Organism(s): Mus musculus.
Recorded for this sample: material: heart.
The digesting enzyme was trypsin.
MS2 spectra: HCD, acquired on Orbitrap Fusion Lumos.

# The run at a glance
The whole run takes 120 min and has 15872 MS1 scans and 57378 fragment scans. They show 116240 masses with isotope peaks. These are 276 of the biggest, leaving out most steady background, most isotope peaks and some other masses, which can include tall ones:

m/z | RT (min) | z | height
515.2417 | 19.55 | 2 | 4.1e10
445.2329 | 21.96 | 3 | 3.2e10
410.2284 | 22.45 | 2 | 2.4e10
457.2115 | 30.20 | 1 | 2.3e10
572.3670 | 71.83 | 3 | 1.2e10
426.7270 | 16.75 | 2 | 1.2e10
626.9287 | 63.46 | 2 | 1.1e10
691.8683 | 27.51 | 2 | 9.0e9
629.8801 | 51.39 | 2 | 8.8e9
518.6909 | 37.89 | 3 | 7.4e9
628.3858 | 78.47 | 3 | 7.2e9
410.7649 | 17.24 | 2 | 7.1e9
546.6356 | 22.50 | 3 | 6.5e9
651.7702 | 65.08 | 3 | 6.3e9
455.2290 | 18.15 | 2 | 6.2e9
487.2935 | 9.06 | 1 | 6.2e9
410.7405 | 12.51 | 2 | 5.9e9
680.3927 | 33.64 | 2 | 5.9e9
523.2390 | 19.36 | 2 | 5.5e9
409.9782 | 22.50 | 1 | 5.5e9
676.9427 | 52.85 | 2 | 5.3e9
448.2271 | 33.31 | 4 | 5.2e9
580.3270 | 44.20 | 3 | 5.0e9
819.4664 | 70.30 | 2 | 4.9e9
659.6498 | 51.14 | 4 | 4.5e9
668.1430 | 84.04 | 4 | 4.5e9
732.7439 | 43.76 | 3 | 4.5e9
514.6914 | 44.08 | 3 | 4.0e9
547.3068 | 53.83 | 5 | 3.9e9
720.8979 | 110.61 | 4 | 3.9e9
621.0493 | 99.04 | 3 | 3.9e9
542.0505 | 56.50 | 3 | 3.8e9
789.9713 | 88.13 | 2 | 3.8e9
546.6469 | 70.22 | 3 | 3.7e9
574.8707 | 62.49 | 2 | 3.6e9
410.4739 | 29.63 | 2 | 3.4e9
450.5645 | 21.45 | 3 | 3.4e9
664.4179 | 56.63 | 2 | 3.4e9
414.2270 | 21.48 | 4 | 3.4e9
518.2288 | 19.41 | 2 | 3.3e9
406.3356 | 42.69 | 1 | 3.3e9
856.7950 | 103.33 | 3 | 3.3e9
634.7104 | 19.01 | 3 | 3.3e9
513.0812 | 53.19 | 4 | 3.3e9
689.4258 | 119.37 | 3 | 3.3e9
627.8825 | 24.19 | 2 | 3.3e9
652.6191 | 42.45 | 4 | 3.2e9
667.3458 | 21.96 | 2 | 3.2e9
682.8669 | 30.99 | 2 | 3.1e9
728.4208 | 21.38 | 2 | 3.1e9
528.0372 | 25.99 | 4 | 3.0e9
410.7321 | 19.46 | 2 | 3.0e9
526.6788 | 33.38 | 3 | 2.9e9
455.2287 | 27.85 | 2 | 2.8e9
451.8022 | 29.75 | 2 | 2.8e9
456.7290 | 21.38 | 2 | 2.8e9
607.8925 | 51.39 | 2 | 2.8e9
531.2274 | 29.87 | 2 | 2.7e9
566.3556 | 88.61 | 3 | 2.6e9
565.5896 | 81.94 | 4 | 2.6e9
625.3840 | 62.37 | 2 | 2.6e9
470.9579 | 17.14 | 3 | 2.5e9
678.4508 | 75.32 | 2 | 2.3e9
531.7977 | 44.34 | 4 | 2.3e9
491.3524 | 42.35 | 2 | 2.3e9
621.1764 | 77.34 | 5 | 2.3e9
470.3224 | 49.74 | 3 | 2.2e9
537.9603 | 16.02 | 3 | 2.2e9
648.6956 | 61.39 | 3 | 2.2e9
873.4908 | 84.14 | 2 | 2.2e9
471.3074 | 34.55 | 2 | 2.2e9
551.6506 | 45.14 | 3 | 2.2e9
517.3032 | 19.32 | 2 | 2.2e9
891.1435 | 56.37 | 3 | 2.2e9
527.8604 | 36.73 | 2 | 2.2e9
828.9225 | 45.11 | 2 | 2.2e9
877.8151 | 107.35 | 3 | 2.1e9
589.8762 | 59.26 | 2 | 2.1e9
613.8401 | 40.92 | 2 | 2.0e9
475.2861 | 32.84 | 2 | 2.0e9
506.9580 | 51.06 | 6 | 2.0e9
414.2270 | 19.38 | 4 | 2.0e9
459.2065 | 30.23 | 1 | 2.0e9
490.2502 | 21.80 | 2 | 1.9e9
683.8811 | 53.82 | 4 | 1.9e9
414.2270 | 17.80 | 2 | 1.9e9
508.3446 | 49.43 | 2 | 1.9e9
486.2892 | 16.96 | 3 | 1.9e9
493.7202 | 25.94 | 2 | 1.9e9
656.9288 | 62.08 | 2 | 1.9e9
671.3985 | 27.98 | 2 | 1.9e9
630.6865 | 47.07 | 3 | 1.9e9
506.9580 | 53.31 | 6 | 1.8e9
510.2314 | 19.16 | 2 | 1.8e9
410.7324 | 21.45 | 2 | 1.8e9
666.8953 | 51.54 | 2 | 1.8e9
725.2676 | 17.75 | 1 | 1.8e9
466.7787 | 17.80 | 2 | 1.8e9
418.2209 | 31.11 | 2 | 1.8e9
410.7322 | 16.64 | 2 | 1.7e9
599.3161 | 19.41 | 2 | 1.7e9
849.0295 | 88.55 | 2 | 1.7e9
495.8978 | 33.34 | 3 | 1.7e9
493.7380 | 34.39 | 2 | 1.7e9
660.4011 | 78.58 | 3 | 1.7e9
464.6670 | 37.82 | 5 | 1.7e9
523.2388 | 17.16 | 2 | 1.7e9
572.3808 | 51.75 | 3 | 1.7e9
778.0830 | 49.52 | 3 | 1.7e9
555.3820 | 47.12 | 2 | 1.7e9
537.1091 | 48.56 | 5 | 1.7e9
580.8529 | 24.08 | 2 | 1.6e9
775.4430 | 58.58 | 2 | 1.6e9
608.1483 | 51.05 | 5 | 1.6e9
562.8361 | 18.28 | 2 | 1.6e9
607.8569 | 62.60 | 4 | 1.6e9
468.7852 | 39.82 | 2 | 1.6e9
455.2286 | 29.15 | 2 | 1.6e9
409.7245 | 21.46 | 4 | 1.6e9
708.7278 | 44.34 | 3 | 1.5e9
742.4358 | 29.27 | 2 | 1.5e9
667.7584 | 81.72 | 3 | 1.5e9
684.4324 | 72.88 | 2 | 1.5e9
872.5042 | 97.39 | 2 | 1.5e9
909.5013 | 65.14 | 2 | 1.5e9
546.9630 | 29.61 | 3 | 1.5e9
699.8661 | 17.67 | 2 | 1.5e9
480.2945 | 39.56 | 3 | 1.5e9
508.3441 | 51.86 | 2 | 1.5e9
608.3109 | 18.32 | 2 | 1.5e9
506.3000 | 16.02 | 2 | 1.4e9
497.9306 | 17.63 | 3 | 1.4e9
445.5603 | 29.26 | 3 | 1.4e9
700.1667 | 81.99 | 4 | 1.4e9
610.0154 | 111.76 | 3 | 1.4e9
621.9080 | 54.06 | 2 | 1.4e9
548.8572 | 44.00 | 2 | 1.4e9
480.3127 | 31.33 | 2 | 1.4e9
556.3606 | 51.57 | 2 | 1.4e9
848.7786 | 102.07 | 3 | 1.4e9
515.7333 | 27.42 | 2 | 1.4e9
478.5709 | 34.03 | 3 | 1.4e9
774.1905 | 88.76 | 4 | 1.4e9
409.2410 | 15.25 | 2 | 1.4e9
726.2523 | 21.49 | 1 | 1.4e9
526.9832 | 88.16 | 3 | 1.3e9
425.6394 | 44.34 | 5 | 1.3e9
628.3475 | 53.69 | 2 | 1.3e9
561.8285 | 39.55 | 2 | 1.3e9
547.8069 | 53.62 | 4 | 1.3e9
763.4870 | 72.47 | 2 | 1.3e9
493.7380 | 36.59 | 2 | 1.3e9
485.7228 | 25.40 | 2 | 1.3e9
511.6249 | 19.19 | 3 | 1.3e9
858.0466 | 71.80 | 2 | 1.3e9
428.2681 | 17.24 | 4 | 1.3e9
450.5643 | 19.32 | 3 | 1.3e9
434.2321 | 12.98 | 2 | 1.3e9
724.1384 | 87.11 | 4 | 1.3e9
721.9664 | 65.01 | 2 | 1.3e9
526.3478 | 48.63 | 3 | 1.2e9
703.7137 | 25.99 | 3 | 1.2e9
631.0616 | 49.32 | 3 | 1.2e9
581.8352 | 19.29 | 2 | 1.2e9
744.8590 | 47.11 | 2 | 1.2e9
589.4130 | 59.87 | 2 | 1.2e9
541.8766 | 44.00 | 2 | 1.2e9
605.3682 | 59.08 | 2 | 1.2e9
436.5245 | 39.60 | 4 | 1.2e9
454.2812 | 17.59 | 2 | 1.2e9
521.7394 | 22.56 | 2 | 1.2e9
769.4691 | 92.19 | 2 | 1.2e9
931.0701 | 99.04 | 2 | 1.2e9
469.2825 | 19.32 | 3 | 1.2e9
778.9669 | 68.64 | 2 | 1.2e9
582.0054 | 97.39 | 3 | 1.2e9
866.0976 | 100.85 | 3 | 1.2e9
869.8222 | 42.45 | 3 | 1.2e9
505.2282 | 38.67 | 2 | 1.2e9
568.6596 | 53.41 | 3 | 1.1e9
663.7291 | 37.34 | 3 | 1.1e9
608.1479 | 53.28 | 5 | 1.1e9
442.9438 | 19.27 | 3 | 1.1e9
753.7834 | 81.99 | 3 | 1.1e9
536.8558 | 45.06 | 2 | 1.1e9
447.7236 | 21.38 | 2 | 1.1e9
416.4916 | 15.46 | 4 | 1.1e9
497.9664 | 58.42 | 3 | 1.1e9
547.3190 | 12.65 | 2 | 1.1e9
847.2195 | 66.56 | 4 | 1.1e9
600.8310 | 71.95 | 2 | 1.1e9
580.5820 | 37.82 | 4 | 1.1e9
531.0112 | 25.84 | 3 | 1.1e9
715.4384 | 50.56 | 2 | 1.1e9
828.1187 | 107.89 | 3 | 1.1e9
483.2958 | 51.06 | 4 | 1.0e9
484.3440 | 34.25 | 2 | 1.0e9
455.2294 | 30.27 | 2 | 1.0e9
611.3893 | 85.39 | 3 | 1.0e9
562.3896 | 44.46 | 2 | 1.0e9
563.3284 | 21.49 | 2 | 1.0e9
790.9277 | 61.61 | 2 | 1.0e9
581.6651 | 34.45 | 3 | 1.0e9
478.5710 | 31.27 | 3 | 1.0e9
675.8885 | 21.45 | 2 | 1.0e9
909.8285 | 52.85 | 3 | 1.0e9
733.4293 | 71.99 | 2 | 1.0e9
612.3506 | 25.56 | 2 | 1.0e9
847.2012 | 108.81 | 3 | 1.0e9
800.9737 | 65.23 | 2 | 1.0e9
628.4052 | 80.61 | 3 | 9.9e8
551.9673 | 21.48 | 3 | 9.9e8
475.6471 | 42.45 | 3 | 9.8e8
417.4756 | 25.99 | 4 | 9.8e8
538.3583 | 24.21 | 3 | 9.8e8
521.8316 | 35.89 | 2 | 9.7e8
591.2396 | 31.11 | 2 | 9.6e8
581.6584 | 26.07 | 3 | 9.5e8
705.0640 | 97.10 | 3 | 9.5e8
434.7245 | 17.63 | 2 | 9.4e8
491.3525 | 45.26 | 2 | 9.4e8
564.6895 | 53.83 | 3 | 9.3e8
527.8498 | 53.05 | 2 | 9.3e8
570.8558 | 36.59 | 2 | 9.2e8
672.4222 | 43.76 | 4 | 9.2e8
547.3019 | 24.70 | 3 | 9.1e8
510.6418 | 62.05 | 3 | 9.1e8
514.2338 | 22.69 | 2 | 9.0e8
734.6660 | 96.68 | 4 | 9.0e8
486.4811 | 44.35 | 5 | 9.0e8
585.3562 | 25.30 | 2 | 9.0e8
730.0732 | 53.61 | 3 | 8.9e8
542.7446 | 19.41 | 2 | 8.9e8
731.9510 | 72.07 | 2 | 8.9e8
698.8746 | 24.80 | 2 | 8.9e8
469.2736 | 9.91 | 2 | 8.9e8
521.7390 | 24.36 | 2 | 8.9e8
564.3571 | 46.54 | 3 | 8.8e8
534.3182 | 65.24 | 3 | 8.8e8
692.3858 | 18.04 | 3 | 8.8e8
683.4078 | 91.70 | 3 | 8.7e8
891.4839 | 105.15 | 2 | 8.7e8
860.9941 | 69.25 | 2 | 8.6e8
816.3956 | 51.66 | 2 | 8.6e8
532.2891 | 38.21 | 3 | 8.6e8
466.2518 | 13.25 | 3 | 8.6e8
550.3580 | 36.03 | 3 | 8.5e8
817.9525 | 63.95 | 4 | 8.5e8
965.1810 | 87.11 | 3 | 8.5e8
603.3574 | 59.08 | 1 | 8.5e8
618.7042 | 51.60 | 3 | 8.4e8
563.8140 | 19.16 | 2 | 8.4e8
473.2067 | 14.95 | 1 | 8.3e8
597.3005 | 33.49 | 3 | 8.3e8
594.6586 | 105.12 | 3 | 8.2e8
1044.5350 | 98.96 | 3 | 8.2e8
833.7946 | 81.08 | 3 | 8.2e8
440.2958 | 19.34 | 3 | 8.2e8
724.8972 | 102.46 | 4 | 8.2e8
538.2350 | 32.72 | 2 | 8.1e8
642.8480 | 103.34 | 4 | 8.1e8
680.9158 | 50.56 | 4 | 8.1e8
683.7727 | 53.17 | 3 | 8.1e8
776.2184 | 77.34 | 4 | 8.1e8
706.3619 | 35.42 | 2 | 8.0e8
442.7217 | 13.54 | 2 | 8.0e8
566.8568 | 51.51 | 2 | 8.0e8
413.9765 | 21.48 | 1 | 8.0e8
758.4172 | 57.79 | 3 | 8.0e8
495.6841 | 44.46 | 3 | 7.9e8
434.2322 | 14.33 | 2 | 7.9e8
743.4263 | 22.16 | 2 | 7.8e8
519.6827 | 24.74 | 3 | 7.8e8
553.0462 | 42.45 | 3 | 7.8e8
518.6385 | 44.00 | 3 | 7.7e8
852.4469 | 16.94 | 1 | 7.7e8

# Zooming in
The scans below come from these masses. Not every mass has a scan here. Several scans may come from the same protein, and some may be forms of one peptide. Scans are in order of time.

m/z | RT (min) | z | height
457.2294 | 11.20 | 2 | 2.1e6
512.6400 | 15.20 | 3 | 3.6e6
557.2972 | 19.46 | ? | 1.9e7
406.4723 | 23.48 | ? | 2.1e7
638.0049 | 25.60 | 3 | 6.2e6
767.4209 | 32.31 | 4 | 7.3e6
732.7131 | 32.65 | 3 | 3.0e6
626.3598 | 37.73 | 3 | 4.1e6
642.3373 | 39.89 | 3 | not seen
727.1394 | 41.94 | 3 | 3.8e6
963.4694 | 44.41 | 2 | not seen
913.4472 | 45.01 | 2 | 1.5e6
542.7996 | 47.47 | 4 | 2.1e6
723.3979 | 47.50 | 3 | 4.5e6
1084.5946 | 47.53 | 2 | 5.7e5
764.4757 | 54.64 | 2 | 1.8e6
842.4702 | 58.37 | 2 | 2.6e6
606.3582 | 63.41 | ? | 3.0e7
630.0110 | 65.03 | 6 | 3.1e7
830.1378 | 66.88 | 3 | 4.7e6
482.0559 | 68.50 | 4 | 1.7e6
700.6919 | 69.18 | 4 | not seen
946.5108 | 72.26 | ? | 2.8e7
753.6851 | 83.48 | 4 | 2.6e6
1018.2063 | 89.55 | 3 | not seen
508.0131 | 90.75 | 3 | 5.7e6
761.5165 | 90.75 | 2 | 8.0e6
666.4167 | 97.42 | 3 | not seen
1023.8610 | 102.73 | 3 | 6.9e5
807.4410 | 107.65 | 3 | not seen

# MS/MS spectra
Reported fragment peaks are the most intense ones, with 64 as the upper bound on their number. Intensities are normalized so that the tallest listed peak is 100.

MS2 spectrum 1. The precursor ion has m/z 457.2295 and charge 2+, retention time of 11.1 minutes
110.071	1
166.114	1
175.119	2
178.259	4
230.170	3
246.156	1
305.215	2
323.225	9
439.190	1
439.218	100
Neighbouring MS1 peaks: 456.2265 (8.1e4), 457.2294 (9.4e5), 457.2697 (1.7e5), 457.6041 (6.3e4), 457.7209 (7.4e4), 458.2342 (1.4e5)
Candidates, best first: no reliable match

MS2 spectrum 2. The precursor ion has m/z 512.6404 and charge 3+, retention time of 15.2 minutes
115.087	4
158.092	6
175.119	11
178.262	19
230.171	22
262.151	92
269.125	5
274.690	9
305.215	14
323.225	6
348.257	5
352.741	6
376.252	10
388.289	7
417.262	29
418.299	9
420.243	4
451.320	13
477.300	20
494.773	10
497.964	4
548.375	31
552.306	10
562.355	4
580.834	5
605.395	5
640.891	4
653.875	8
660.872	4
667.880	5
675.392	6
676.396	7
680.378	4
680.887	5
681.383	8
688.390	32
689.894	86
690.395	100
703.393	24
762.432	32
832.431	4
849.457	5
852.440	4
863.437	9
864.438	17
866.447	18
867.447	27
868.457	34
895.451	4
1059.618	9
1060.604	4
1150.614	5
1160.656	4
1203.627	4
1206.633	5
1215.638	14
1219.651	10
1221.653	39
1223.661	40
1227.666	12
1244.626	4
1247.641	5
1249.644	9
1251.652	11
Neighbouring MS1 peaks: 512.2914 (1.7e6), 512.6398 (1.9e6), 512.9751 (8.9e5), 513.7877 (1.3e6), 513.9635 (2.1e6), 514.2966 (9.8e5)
Candidates, best first:
#1 [+304.2071]-ATPEERPK[+304.2071] [confident, 99%]
Source protein: Glucose-6-phosphate 1-dehydrogenase X (G6pdx, Q00612) (or a close relative)
Explained peaks: y1 (451.320); y2 (548.375); y2 2+ (274.690); y3 2+ (352.741); y4 2+ (417.262); y6 (1059.618); y7 (1160.656); y7 2+ (580.834); b1 (376.252); b2 (477.300); b4 (703.393); b5 (832.431); b6 2+ (494.773); a1 (348.257); whole tag (305.215)

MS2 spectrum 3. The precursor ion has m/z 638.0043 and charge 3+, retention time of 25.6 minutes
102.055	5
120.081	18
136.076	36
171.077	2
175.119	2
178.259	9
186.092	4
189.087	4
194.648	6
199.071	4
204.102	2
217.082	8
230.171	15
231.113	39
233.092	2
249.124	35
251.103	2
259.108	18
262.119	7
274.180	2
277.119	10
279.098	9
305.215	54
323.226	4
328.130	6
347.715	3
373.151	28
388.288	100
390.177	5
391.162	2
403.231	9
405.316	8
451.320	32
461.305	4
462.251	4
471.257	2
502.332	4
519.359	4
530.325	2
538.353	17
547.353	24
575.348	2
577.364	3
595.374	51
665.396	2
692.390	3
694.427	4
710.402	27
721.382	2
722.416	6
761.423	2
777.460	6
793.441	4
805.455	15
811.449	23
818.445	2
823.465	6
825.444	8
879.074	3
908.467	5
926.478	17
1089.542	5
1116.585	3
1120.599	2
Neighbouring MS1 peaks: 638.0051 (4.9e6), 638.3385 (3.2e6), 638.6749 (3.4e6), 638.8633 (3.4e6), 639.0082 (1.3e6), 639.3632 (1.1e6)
Candidates, best first:
#1 EFNK[+304.2071]YDTDGSK[+304.2071] [confident, 99%]
Source protein: Actin-related protein 3 (Actr3, Q99JY9)
Explained peaks: y1 (451.320); y2 (538.353); y3 (595.374); y4 (710.402); y5 (811.449); y6 (926.478); y7 (1089.542); y8 2+ (761.423); y9 2+ (818.445); b2 (277.119); b3 (391.162); b4 (823.465); y3-H2O (577.364); y4-H2O (692.390); y5-H2O (793.441); y6-H2O (908.467); b2-H2O (259.108); b3-H2O (373.151); b4-H2O (805.455); b4-H2O 2+ (403.231); a1 (102.055); a2 (249.124); int(DT-CO) (189.087); int(DT-H2O) (199.071); int(DT) (217.082); int(YD-CO) (251.103); int(FN) (262.119); int(YD) (279.098); int(NK[+304.2071]-CO) (519.359); int(NK[+304.2071]) (547.353); int(NK[+304.2071]YD) (825.444); immonium F (120.081); immonium Y (136.076); whole tag (305.215)

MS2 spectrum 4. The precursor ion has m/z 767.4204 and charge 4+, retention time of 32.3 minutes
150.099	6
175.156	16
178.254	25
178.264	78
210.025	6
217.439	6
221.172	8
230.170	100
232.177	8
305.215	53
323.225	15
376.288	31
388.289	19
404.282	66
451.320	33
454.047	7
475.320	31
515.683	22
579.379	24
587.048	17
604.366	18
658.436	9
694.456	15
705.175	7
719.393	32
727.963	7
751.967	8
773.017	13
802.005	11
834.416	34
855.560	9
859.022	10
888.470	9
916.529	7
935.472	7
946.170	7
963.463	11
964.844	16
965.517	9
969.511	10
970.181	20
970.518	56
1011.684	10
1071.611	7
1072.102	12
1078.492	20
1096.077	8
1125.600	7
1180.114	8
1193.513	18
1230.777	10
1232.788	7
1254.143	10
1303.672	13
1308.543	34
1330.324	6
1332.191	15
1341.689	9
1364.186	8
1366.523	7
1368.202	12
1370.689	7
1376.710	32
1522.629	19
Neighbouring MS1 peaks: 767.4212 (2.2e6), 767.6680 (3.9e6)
Candidates, best first:
#1 [+304.2071]-VAEDDEDDDVDTK[+304.2071]K[+304.2071]QK[+304.2071] [confident, 99%]
Source protein: Prothymosin alpha (Ptma, P26350)
Explained peaks: y1 (451.320); y2 (579.379); y3 (1011.684); y5 2+ (773.017); y5 3+ (515.683); y7 3+ (587.048); y15 2+ (1332.191); y15 3+ (888.470); b1 (404.282); b2 (475.320); b3 (604.366); b4 (719.393); b5 (834.416); b6 (963.463); b7 (1078.492); b8 (1193.513); b9 (1308.543); b11 (1522.629); a1 (376.288); a6 (935.472); whole tag (305.215)

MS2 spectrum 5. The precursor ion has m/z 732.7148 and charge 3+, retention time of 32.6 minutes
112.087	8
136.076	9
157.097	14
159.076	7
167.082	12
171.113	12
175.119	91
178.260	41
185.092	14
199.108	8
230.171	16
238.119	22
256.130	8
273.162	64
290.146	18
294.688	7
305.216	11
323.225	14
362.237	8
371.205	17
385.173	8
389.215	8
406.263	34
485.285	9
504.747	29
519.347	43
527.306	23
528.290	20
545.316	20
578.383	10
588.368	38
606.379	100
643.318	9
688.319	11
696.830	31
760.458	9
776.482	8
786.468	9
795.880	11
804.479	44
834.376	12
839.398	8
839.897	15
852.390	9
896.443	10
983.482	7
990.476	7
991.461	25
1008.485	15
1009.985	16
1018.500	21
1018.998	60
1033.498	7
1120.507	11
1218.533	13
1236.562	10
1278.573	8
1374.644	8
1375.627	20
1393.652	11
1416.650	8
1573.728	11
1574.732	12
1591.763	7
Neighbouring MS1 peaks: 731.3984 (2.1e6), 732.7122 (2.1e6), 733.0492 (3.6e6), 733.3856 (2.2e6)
Candidates, best first:
#1 [+304.2071]-TLSPTPSAEGYQDVRDR [confident, 99%]
Source protein: Actin-binding LIM protein 1 (Ablim1, Q8K4G5)
Explained peaks: y1 (175.119); y2 (290.146); y4 (545.316); y4 2+ (273.162); y8 (1008.485); y8 2+ (504.747); y12 2+ (696.830); y14 2+ (795.880); y15 2+ (839.398); b1 (406.263); b2 (519.347); b3 (606.379); b5 (804.479); y4-H2O (527.306); y4-NH3 (528.290); y5-NH3 (643.318); y8-H2O (990.476); y8-NH3 (991.461); y9-NH3 (1120.507); y11-NH3 (1278.573); y12-H2O (1374.644); y12-NH3 (1375.627); y12-NH3 2+ (688.319); y14-NH3 (1573.728); b3-H2O (588.368); b5-H2O (786.468); a3 (578.383); a5 (776.482); int(SP-CO) (157.097); int(SA) (159.076); int(SP-H2O) (167.082); int(PT-CO) (171.113); int(SP) (185.092); int(PT) (199.108); int(PSA-H2O) (238.119); int(PSA) (256.130); int(DVR) (371.205); int(PSAE) (385.173); immonium R-NH3 (112.087); immonium Y (136.076); whole tag (305.216); y15 2+ M+1 (839.897); y14-NH3 M+1 (1574.732)

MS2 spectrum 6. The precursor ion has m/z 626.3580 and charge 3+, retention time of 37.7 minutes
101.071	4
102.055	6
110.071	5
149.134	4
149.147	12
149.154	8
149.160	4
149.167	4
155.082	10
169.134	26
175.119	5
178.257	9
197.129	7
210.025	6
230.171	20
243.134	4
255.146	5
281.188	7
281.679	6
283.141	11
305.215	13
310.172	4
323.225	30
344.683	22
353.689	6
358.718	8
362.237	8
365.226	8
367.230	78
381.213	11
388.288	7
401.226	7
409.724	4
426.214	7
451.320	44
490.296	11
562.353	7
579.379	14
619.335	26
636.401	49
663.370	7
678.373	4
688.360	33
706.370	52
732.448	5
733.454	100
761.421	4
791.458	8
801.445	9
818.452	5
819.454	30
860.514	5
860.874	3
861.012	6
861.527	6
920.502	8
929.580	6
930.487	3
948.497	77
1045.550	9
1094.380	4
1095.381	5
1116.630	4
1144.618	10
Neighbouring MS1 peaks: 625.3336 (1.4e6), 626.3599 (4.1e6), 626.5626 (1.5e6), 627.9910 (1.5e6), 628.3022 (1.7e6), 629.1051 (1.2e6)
Candidates, best first:
#1 [+304.2071]-GQESIEPVPGQK[+304.2071] [confident, 99%]
Source protein: Translation initiation factor eIF2B subunit gamma (Eif2b3, B1AUN2)
Explained peaks: y1 (451.320); y2 (579.379); y3 (636.401); y4 (733.454); y4 2+ (367.230); y6 (929.580); b1 (362.237); b2 (490.296); b3 (619.335); b4 (706.370); b5 (819.454); b6 (948.497); b7 (1045.550); b8 (1144.618); y2-NH3 (562.353); y2-NH3 2+ (281.679); y4-NH3 2+ (358.718); b4-H2O (688.360); b5-H2O (801.445); b6-H2O (930.487); a4 (678.373); a5 (791.458); a6 (920.502); a8 (1116.630); int(PG) (155.082); int(PV-CO) (169.134); int(PV) (197.129); int(IE) (243.134); int(PGQ) (283.141); immonium Q (101.071); immonium E (102.055); whole tag (305.215)

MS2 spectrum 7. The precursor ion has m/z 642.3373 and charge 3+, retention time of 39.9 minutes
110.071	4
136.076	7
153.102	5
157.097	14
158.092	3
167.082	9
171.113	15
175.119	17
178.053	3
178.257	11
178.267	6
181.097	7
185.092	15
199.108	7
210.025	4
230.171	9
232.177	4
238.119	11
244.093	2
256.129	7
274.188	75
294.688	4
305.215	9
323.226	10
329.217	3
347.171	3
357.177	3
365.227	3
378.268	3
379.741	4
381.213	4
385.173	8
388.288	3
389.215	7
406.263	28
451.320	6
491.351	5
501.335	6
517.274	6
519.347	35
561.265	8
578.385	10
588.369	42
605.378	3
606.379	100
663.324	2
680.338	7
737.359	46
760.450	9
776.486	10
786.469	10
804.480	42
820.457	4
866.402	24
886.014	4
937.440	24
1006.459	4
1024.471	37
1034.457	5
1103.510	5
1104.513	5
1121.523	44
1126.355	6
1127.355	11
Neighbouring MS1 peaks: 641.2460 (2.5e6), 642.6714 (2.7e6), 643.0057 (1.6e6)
Compared with scan 5, the neutral mass is about 271.13 Da lighter. Shared peaks include scan 5's b1, b2, b3, b5 and y1. Moved by the same mass, divided by the ion's charge: that scan's y4 to 274.188 (y2 here), y8 to 737.359 (y6 here), y12 2+ to 561.265 (y10 2+ here).
Candidates, best first:
#1 [+304.2071]-TLSPTPSAEGYQDVR [confident, 99%]
Source protein: Actin-binding LIM protein 1 (Ablim1, Q8K4G5)
Explained peaks: y1 (175.119); y2 (274.188); y3 (389.215); y4 (517.274); y5 (680.338); y6 (737.359); y7 (866.402); y8 (937.440); y9 (1024.471); y10 (1121.523); y10 2+ (561.265); b1 (406.263); b2 (519.347); b3 (606.379); b5 (804.480); y1-NH3 (158.092); y9-H2O (1006.459); y10-H2O (1103.510); b2-H2O (501.335); b3-H2O (588.369); b5-H2O (786.469); a1 (378.268); a2 (491.351); a3 (578.385); a5 (776.486); int(SP-CO) (157.097); int(SP-H2O) (167.082); int(PT-CO) (171.113); int(PT-H2O) (181.097); int(SP) (185.092); int(PT) (199.108); int(PSA-H2O) (238.119); int(QD) (244.093); int(PSA) (256.129); int(TPSA) (357.177); int(PSAE) (385.173); immonium Y (136.076); whole tag (305.215); y10-H2O M+1 (1104.513)

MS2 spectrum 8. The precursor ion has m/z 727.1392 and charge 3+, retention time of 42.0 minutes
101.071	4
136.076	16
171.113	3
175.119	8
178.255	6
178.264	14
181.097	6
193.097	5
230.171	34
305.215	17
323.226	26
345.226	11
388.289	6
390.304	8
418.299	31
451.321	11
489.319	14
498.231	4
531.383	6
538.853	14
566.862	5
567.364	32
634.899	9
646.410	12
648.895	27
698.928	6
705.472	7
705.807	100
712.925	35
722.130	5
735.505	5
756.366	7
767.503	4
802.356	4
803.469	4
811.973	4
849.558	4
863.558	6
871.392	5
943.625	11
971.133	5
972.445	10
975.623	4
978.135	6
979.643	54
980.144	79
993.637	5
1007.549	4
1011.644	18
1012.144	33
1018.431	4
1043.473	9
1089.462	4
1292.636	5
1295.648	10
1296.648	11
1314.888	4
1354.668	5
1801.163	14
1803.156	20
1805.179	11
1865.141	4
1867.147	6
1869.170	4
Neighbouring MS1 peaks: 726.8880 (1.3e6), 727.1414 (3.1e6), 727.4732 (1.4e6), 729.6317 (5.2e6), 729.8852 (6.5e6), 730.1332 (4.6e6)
Candidates, best first:
#1 [+304.2071]-LIDK[+304.2071]AM[+15.9949]K[+304.2071]K[+304.2071] [fairly confident, 90%]
Source protein: Mitochondrial fission 1 protein (Fis1, Q9CQ92)
Explained peaks: y1 (451.321); y5 2+ (767.503); b1 (418.299); b2 (531.383); b3 (646.410); b6 2+ (648.895); y5-CH4SO 2+ (735.505); b5-NH3 2+ (566.862); a1 (390.304); p-CH4SO 3+ (705.807); whole tag (305.215)

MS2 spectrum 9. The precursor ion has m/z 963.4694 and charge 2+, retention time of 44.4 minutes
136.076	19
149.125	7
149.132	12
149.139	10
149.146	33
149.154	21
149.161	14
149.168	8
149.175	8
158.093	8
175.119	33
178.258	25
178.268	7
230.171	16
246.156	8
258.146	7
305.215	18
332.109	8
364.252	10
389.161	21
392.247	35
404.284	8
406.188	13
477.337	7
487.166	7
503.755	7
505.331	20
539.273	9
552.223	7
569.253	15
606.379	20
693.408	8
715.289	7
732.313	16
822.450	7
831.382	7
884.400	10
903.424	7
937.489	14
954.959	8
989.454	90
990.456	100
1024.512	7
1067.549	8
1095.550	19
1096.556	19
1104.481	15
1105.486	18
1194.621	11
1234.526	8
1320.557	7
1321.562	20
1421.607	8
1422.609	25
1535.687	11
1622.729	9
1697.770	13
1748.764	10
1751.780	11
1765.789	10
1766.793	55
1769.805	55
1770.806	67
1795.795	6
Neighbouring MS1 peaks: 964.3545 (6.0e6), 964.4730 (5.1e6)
Candidates, best first:
#1 [+304.2071]-SLTSEDSAVYYC[+57.0215]AR [confident, 99%]
Source protein: Immunoglobulin heavy variable 1-22 (Ighv1-22, A0A075B5U7) (or a close relative)
Explained peaks: y1 (175.119); y2 (246.156); y3 (406.188); y4 (569.253); y5 (732.313); y6 (831.382); y8 (989.454); y9 (1104.481); y11 (1320.557); y12 (1421.607); b1 (392.247); b2 (505.331); b3 (606.379); b4 (693.408); b5 (822.450); b6 (937.489); b7 (1024.512); b8 (1095.550); b9 (1194.621); y1-NH3 (158.093); y3-NH3 (389.161); y4-NH3 (552.223); y5-NH3 (715.289); a1 (364.252); a2 (477.337); a8 (1067.549); p-NH3 2+ (954.959); int(SAV) (258.146); int(SED) (332.109); int(YYC[+57.0215]) (487.166); immonium Y (136.076); whole tag (305.215); y8 M+1 (990.456); b8 M+1 (1096.556); y9 M+1 (1105.486)

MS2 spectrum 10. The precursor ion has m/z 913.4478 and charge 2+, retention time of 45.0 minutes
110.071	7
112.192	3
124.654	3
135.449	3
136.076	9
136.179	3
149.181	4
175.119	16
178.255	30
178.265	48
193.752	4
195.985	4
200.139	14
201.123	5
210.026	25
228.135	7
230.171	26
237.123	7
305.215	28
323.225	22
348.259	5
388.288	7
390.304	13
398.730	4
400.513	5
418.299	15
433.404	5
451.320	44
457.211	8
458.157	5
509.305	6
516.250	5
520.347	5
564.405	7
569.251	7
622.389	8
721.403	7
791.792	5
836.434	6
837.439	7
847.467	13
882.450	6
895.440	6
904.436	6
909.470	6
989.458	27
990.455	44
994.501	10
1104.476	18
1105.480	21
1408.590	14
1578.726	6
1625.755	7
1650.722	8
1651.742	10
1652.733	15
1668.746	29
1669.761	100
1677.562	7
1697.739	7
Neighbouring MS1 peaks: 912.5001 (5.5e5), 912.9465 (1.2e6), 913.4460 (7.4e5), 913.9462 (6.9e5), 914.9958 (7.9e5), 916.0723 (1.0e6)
Candidates, best first:
#1 [+304.2071]-LTSDDSAVYYC[+57.0215]AR at M+1 [confident, 99%]
Source protein: a variant or close relative of Immunoglobulin heavy variable 1-22 (Ighv1-22, A0A075B5U7)
Explained peaks: y1 (175.119); y4 (569.251); y8 (989.458); y9 (1104.476); b1 (418.299); b4 (721.403); b5 (836.434); b7 (994.501); a1 (390.304); p-NH3 2+ (904.436); immonium Y (136.076); whole tag (305.215); b5 M+1 (837.439); y8 M+1 (990.455); y9 M+1 (1105.480)

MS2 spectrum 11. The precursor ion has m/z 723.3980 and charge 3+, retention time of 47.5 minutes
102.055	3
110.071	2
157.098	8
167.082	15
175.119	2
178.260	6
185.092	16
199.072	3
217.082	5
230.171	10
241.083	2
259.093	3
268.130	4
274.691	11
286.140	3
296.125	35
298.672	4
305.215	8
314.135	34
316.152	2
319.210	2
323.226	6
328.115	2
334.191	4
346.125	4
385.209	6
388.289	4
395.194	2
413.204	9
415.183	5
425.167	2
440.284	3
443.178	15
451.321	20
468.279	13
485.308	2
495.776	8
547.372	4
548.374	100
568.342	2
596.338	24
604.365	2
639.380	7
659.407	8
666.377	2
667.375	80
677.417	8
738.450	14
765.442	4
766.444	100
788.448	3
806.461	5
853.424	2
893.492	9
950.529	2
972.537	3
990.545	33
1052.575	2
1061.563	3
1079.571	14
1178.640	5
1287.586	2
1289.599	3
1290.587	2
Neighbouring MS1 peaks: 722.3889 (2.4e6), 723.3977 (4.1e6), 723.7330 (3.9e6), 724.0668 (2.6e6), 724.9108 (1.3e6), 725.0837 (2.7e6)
Candidates, best first:
#1 [+304.2071]-YQAVPSEVPSEEPK[+304.2071] [confident, 99%]
Source protein: Eukaryotic translation initiation factor 2A (Eif2a, Q8BJW6)
Explained peaks: y1 (451.321); y2 (548.374); y2 2+ (274.691); y3 (677.417); y4 (806.461); y5 (893.492); y6 (990.545); y6 2+ (495.776); b1 (468.279); b2 (596.338); b3 (667.375); b4 (766.444); b6 (950.529); b7 (1079.571); b8 (1178.640); y3-H2O (659.407); y4-H2O (788.448); y6-H2O (972.537); b7-H2O (1061.563); a1 (440.284); a2 (568.342); a3 (639.380); a4 (738.450); int(PS-CO) (157.098); int(PS-H2O) (167.082); int(PS) (185.092); int(SE-H2O) (199.072); int(SE) (217.082); int(EE-H2O) (241.083); int(EE) (259.093); int(PSE-H2O) (296.125); int(PSE) (314.135); int(SEV) (316.152); int(SEE-H2O) (328.115); int(SEE) (346.125); int(VPSE) (413.204); int(PSEE) (443.178); immonium E (102.055); whole tag (305.215)

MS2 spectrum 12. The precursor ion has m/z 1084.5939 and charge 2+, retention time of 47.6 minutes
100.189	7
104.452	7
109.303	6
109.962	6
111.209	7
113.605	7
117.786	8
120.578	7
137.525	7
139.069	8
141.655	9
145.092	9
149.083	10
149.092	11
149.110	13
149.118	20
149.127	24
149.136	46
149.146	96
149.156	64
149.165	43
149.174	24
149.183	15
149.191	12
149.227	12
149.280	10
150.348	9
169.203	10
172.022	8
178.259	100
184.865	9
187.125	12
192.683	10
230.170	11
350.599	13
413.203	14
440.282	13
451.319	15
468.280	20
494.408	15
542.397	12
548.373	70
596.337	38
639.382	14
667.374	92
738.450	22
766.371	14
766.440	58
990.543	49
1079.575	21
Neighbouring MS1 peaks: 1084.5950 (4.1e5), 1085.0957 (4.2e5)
The same neutral mass as scan 11, in a different charge state and at about the same time. The peaks in common include scan 11's b1, b2, b3, b4, b7, y1, y2 and y6.
Candidates, best first:
#1 [+304.2071]-YQAVPSEVPSEEPK[+304.2071] [confident, 99%]
Source protein: Eukaryotic translation initiation factor 2A (Eif2a, Q8BJW6)
Explained peaks: y1 (451.319); y2 (548.373); y6 (990.543); b1 (468.280); b2 (596.337); b3 (667.374); b4 (766.440); b7 (1079.575); a1 (440.282); a3 (639.382); a4 (738.450); int(VPSE) (413.203)

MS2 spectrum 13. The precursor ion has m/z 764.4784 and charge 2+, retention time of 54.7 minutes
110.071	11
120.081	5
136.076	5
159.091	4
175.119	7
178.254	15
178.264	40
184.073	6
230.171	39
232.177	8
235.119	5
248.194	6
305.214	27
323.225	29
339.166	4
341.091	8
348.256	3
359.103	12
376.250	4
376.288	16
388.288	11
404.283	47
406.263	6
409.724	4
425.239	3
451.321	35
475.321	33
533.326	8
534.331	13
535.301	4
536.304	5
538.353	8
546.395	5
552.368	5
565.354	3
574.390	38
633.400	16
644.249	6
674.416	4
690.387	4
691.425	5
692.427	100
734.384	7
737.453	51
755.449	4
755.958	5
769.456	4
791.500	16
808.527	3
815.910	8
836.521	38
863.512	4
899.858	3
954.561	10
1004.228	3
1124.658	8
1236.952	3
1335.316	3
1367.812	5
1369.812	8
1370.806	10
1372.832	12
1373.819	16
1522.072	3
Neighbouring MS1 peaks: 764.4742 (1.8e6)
Candidates, best first:
#1 [+304.2071]-VAVYVPGSK[+304.2071] [confident, 99%]
Source protein: Eukaryotic translation initiation factor 2A (Eif2a, Q8BJW6)
Explained peaks: y1 (451.321); y2 (538.353); y4 (692.427); y5 (791.500); y6 (954.561); y8 (1124.658); b1 (404.283); b2 (475.321); b3 (574.390); b4 (737.453); b5 (836.521); y4-H2O (674.416); a1 (376.288); a3 (546.395); a5 (808.527); p-NH3 2+ (755.958); immonium Y (136.076); whole tag (305.214)

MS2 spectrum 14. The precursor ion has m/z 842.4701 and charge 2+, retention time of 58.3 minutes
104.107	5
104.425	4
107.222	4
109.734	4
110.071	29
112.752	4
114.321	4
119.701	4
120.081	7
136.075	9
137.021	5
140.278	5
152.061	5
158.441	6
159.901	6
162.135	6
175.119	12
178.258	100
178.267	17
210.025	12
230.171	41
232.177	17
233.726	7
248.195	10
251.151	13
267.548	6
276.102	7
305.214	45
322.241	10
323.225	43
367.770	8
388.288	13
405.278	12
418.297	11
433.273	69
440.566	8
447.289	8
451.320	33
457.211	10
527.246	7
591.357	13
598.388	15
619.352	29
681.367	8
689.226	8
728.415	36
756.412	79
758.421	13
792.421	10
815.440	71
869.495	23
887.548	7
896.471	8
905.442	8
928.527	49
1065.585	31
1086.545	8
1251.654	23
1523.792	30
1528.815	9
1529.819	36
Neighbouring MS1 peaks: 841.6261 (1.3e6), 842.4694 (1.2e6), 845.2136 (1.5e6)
Candidates, best first:
#1 [+304.2071]-QWHLGC[+57.0215]FK[+304.2071] [confident, 99%]
Source protein: Actin-binding LIM protein 1 (Ablim1, Q8K4G5)
Explained peaks: y1 (451.320); y2 (598.388); y3 (758.421); y4 (815.440); y5 (928.527); y6 (1065.585); y7 (1251.654); b1 (433.273); b2 (619.352); b3 (756.412); b4 (869.495); b6 (1086.545); a1 (405.278); a2 (591.357); a3 (728.415); int(HL) (251.151); immonium H (110.071); immonium F (120.081); whole tag (305.214)

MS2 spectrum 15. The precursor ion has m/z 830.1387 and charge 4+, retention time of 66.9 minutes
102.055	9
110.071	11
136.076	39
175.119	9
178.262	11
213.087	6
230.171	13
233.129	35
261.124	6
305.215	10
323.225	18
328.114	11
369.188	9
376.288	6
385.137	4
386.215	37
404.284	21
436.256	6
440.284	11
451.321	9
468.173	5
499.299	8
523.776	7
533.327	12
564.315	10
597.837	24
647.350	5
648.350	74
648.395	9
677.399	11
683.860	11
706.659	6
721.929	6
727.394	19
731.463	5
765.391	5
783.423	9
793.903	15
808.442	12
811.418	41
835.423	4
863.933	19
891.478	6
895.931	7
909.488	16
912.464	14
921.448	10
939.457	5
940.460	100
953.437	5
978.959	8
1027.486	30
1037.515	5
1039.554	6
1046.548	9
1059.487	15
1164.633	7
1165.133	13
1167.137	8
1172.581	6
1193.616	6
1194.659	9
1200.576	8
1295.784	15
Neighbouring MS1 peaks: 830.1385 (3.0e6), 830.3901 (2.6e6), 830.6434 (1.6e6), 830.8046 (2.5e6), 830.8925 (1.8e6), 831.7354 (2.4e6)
Candidates, best first: no reliable match

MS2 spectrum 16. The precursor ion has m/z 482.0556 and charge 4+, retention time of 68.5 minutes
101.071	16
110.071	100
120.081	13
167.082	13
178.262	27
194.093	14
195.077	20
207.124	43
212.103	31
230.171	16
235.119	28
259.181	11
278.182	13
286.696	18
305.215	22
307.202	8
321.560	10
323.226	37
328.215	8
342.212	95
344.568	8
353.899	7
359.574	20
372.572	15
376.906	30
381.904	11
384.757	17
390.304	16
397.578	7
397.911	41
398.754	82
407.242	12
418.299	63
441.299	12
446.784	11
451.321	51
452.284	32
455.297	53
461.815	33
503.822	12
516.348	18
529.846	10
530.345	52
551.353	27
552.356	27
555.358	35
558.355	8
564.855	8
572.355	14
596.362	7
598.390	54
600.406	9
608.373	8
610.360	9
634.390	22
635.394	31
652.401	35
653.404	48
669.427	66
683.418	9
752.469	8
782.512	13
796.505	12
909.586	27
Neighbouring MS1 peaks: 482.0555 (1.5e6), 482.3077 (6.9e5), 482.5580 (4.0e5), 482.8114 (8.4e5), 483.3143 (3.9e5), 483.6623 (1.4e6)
Candidates, best first:
#1 [+304.2071]-IHQLLPHIAFK[+304.2071] [confident, 99%]
Source protein: Eukaryotic translation initiation factor 4E type 3 (Eif4e3, Q9DBB5)
Explained peaks: y1 (451.321); y2 (598.390); y3 (669.427); y4 (782.512); b1 (418.299); b2 (555.358); b2 2+ (278.182); b3 (683.418); b3 2+ (342.212); b4 (796.505); b4 2+ (398.754); b5 (909.586); b5 2+ (455.297); b6 2+ (503.822); b7 2+ (572.355); b7 3+ (381.904); y3-NH3 (652.401); b5-NH3 2+ (446.784); a1 (390.304); int(PH-CO) (207.124); int(PH) (235.119); immonium Q (101.071); immonium H (110.071); immonium F (120.081); whole tag (305.215)

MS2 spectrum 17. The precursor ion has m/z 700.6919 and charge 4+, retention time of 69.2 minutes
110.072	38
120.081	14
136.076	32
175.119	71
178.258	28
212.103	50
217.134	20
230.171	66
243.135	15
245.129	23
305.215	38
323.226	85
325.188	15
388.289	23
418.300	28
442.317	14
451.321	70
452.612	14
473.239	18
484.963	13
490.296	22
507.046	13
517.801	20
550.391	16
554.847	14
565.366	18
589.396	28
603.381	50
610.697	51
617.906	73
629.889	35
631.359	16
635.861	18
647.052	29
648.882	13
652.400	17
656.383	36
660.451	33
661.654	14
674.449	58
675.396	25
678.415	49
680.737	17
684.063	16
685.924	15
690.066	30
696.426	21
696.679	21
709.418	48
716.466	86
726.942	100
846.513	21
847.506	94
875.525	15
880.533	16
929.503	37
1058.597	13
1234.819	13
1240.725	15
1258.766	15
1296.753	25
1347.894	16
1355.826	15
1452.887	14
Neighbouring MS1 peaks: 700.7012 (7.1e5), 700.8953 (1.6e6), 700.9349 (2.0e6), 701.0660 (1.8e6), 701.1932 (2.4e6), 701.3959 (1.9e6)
Candidates, best first:
#1 [+304.2071]-LK[+304.2071]VLDGIPPPYDK[+304.2071]K[+304.2071] [confident, 99%]
Source protein: Large ribosomal subunit protein uL13 (Rpl13a, P19253)
Explained peaks: y1 (451.321); y2 2+ (442.317); y5 (1258.766); y5 2+ (629.889); y6 (1355.826); y6 2+ (678.415); y6 3+ (452.612); y7 (1452.887); y7 2+ (726.942); y7 3+ (484.963); b1 (418.300); b5 2+ (589.396); b6 2+ (617.906); b7 (1347.894); b7 2+ (674.449); immonium Y (136.076); whole tag (305.215)

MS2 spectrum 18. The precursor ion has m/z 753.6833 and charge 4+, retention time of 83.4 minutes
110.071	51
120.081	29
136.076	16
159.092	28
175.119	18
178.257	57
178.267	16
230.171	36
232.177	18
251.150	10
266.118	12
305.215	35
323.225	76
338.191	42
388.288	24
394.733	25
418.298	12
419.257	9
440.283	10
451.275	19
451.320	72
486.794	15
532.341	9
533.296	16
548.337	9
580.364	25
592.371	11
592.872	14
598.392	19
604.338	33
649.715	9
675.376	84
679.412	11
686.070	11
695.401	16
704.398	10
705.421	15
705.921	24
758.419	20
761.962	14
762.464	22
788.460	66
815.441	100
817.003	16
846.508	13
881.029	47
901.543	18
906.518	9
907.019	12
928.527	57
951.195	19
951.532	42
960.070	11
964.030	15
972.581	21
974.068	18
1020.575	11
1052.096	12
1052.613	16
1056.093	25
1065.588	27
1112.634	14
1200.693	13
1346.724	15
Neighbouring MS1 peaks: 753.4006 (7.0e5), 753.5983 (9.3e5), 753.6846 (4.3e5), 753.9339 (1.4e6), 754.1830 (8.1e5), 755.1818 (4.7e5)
Against scan 14, the neutral mass is about 1327.78 Da heavier. Recurring here: that scan's y1, y2, y3, y4, y5 and y6.
Candidates, best first:
#1 [+304.2071]-NGQALLALDK[+304.2071]QWHLGC[+57.0215]FK[+304.2071] [confident, 99%]
Source protein: Actin-binding LIM protein 1 (Ablim1, Q8K4G5)
Explained peaks: y1 (451.320); y2 (598.392); y3 (758.419); y4 (815.441); y5 (928.527); y6 (1065.588); y6 2+ (533.296); y9 2+ (906.518); y10 2+ (964.030); y11 2+ (1020.575); y12 2+ (1056.093); y12 3+ (704.398); y13 2+ (1112.634); b1 (419.257); b3 (604.338); b4 (675.376); b5 (788.460); b6 (901.543); b7 (972.581); b9 (1200.693); b10 2+ (817.003); b11 2+ (881.029); b12 2+ (974.068); b13 3+ (695.401); int(HL) (251.150); int(DK[+304.2071]) (548.337); immonium H (110.071); immonium F (120.081); immonium W (159.092); whole tag (305.215); y9 2+ M+1 (907.019)

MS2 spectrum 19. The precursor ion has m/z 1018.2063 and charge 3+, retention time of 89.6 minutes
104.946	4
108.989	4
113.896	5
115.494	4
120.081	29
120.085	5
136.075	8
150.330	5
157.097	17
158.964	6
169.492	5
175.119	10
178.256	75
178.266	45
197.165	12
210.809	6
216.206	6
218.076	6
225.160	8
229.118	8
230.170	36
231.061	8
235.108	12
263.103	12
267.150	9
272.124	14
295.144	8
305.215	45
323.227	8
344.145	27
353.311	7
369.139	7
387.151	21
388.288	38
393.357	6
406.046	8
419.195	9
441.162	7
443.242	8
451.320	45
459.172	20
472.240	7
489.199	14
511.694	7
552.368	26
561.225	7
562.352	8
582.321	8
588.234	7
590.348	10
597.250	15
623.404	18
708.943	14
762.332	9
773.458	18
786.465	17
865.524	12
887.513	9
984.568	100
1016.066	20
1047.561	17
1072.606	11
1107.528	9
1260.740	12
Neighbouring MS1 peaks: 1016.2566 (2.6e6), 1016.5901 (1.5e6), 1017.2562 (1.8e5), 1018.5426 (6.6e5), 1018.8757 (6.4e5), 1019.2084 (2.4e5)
Candidates, best first:
#1 GVDDLDFFIGDEAIEK[+304.2071]PTYATK[+304.2071] [confident, 99%]
Source protein: Actin-related protein 3 (Actr3, Q99JY9)
Explained peaks: y1 (451.320); y2 (552.368); y3 (623.404); y4 (786.465); y5 (887.513); y6 (984.568); y7 2+ (708.943); y8 2+ (773.458); y10 2+ (865.524); y13 2+ (1016.066); y14 2+ (1072.606); b2 (157.097); b3 (272.124); b4 (387.151); b7 (762.332); b4-H2O (369.139); b6-H2O (597.250); int(DL) (229.118); int(DD) (231.061); int(YA) (235.108); int(DF) (263.103); int(FF-CO) (267.150); int(FF) (295.144); int(DDL) (344.145); int(DDLD) (459.172); int(EK[+304.2071]) (562.352); immonium F (120.081); immonium Y (136.075); whole tag (305.215)

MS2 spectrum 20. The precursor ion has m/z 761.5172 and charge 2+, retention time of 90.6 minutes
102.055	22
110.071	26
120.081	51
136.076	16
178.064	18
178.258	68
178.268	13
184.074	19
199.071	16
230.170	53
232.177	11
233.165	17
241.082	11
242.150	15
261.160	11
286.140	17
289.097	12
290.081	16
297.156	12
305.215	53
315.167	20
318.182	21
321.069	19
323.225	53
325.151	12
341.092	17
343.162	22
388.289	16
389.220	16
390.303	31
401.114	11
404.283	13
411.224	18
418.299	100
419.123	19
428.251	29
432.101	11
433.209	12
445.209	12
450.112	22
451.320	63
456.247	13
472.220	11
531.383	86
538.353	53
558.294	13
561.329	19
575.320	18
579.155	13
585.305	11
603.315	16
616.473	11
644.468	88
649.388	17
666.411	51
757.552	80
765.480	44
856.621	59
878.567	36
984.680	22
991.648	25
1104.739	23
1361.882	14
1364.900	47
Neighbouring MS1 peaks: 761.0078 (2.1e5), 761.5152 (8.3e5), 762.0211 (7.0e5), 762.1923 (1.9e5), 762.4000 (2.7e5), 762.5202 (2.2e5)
Candidates, best first:
#1 [+304.2071]-LLLLVQSK[+304.2071] [confident, 99%]
Source protein: Nucleolar protein 3 (Nol3, Q9D1X0)
Explained peaks: y1 (451.320); y2 (538.353); y3 (666.411); y4 (765.480); y5 (878.567); y6 (991.648); y7 (1104.739); b1 (418.299); b2 (531.383); b3 (644.468); b4 (757.552); b5 (856.621); b6 (984.680); y3-NH3 (649.388); a1 (390.303); a3 (616.473); int(VQS-H2O) (297.156); int(VQS) (315.167); int(LVQS) (428.251); whole tag (305.215)

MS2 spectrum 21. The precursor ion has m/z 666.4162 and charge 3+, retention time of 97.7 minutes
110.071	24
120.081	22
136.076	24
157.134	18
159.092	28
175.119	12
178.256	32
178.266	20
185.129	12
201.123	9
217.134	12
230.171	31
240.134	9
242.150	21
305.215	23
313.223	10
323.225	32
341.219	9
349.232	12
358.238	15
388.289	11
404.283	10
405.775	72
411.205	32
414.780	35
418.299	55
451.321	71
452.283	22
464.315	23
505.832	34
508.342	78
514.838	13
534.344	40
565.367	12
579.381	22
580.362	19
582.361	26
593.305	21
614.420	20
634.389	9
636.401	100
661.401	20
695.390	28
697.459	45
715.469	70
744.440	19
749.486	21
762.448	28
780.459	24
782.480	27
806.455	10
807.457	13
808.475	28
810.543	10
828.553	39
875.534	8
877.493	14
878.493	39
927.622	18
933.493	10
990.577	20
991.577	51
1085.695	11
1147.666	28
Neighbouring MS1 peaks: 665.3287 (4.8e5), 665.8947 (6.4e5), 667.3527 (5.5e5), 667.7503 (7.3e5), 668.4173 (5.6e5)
Candidates, best first:
#1 [+304.2071]-IPVTIVTGYLGAGK[+304.2071] [confident, 99%]
Source protein: Zinc-regulated GTPase metalloprotein activator 1 (Zng1, Q8VEH6)
Explained peaks: y1 (451.321); y2 (508.342); y3 (579.381); y4 (636.401); y5 (749.486); b1 (418.299); b3 (614.420); b4 (715.469); b5 (828.553); b6 (927.622); b8 (1085.695); b4-H2O (697.459); b5-H2O (810.543); int(LGA) (242.150); immonium Y (136.076); whole tag (305.215)

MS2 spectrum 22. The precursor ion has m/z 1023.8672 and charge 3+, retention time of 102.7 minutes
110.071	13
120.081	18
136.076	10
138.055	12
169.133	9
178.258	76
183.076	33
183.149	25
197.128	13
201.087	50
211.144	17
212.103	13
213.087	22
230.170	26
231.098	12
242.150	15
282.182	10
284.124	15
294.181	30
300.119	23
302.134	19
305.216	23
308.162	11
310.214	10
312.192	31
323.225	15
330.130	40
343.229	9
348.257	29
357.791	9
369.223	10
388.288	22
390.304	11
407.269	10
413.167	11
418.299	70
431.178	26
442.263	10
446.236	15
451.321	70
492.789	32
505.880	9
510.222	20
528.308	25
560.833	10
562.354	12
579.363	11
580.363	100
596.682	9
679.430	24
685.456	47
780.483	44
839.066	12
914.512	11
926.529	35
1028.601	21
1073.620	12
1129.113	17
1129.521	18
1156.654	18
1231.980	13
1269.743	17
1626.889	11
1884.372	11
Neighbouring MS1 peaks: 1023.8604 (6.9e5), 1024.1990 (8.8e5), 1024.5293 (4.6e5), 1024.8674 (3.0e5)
Candidates, best first:
#1 [+42.0106]-SAETPITLNMDTQDLQIQTFTVEK[+304.2071] [fairly confident, 90%]
Source protein: Catenin alpha-3 (Ctnna3, Q65CL1)
Explained peaks: y1 (451.321); y2 (580.363); y3 (679.430); y4 (780.483); y6 (1028.601); y7 (1156.654); y8 (1269.743); b2 (201.087); b3 (330.130); b4 (431.178); y2-H2O (562.354); b2-H2O (183.076); b4-H2O (413.167); b5-H2O (510.222); a3 (302.134); int(TPI-H2O) (294.181); int(TPI) (312.192); immonium F (120.081); whole tag (305.216)

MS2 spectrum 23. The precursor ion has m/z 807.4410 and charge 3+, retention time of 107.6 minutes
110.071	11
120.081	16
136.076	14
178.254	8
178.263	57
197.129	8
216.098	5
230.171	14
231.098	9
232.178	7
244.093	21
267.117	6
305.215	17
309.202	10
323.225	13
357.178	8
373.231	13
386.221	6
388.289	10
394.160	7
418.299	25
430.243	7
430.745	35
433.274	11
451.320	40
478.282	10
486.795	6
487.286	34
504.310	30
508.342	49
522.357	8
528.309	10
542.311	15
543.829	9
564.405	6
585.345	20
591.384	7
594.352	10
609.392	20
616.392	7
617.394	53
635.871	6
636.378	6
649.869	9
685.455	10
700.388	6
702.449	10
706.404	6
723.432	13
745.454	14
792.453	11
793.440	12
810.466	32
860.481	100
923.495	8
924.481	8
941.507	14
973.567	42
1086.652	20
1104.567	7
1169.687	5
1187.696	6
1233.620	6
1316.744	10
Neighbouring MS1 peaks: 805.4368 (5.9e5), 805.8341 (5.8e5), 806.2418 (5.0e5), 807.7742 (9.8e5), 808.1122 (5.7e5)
Candidates, best first:
#1 [+304.2071]-QALQDLLTEYMSNTGK[+304.2071] [confident, 99%]
Source protein: Catenin alpha-3 (Ctnna3, Q65CL1)
Explained peaks: y1 (451.320); y2 (508.342); y3 (609.392); y4 (723.432); y5 (810.466); y6 (941.507); y7 (1104.567); y8 (1233.620); b1 (433.274); b2 (504.310); b3 (617.394); b4 (745.454); b5 (860.481); b6 (973.567); b7 (1086.652); b8 (1187.696); b9 (1316.744); y3-H2O (591.384); y4-NH3 (706.404); y5-H2O (792.453); y5-NH3 (793.440); y6-H2O (923.495); y6-NH3 (924.481); b2-NH3 (487.286); b8-H2O (1169.687); int(NT) (216.098); int(TE) (231.098); int(QD) (244.093); int(LQD) (357.178); int(TEY) (394.160); immonium Y (136.076); whole tag (305.215)

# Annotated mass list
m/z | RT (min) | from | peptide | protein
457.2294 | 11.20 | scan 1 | unlabelled | -
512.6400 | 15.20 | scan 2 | [+304.2071]-ATPEERPK[+304.2071] | G6pdx (or a close relative)
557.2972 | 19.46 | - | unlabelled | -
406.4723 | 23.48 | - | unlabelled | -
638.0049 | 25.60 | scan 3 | EFNK[+304.2071]YDTDGSK[+304.2071] | Actr3
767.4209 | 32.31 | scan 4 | [+304.2071]-VAEDDEDDDVDTK[+304.2071]K[+304.2071]QK[+304.2071] | Ptma
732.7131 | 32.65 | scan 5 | [+304.2071]-TLSPTPSAEGYQDVRDR | Ablim1
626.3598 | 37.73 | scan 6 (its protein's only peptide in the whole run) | [+304.2071]-GQESIEPVPGQK[+304.2071] | Eif2b3 (rests on one peptide)
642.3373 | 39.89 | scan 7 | [+304.2071]-TLSPTPSAEGYQDVR | Ablim1
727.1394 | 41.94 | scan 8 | [+304.2071]-LIDK[+304.2071]AM[+15.9949]K[+304.2071]K[+304.2071] | Fis1
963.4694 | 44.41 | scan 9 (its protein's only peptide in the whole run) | [+304.2071]-SLTSEDSAVYYC[+57.0215]AR | Ighv1-22 (or a close relative) (rests on one peptide)
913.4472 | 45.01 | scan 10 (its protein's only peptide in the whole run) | [+304.2071]-LTSDDSAVYYC[+57.0215]AR at M+1 | a variant or close relative of Ighv1-22 (rests on one peptide)
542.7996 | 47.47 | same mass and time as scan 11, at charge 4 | [+304.2071]-YQAVPSEVPSEEPK[+304.2071] | Eif2a
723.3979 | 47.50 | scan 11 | [+304.2071]-YQAVPSEVPSEEPK[+304.2071] | Eif2a
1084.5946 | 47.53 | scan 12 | [+304.2071]-YQAVPSEVPSEEPK[+304.2071] | Eif2a
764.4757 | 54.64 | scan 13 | [+304.2071]-VAVYVPGSK[+304.2071] | Eif2a
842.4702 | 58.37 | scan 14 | [+304.2071]-QWHLGC[+57.0215]FK[+304.2071] | Ablim1
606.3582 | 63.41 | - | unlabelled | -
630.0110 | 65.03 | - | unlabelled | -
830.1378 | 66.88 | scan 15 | unlabelled | -
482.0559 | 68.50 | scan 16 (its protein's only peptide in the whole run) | [+304.2071]-IHQLLPHIAFK[+304.2071] | Eif4e3 (rests on one peptide)
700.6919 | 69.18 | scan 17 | [+304.2071]-LK[+304.2071]VLDGIPPPYDK[+304.2071]K[+304.2071] | Rpl13a
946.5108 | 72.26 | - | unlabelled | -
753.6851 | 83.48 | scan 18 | [+304.2071]-NGQALLALDK[+304.2071]QWHLGC[+57.0215]FK[+304.2071] | Ablim1
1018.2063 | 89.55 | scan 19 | GVDDLDFFIGDEAIEK[+304.2071]PTYATK[+304.2071] | Actr3
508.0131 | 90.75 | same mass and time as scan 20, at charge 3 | [+304.2071]-LLLLVQSK[+304.2071] | Nol3
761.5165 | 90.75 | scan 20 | [+304.2071]-LLLLVQSK[+304.2071] | Nol3
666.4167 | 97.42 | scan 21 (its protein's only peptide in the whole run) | [+304.2071]-IPVTIVTGYLGAGK[+304.2071] | Zng1 (rests on one peptide)
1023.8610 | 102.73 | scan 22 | [+42.0106]-SAETPITLNMDTQDLQIQTFTVEK[+304.2071] | Ctnna3
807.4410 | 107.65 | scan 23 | [+304.2071]-QALQDLLTEYMSNTGK[+304.2071] | Ctnna3

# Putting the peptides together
- Scans 3 and 19: 2 peptides of Actin-related protein 3 (Actr3, Q99JY9). These scans cover residues 54-75 and 241-251 of its 418 residues.
- Scans 5, 7, 14 and 18: 4 peptides of Actin-binding LIM protein 1 (Ablim1, Q8K4G5). These scans cover residues 235-252 and 473-489 of its 861 residues.
- Scans 9 and 10: 2 peptides of Immunoglobulin heavy variable 1-22 (Ighv1-22, A0A075B5U7) or of its close relatives.
- Scans 11, 12 and 13: 2 peptides of Eukaryotic translation initiation factor 2A (Eif2a, Q8BJW6). These scans cover residues 184-192 and 428-441 of its 581 residues.
- Scans 22 and 23: 2 peptides of Catenin alpha-3 (Ctnna3, Q65CL1). These scans cover residues 2-25 and 337-352 of its 895 residues.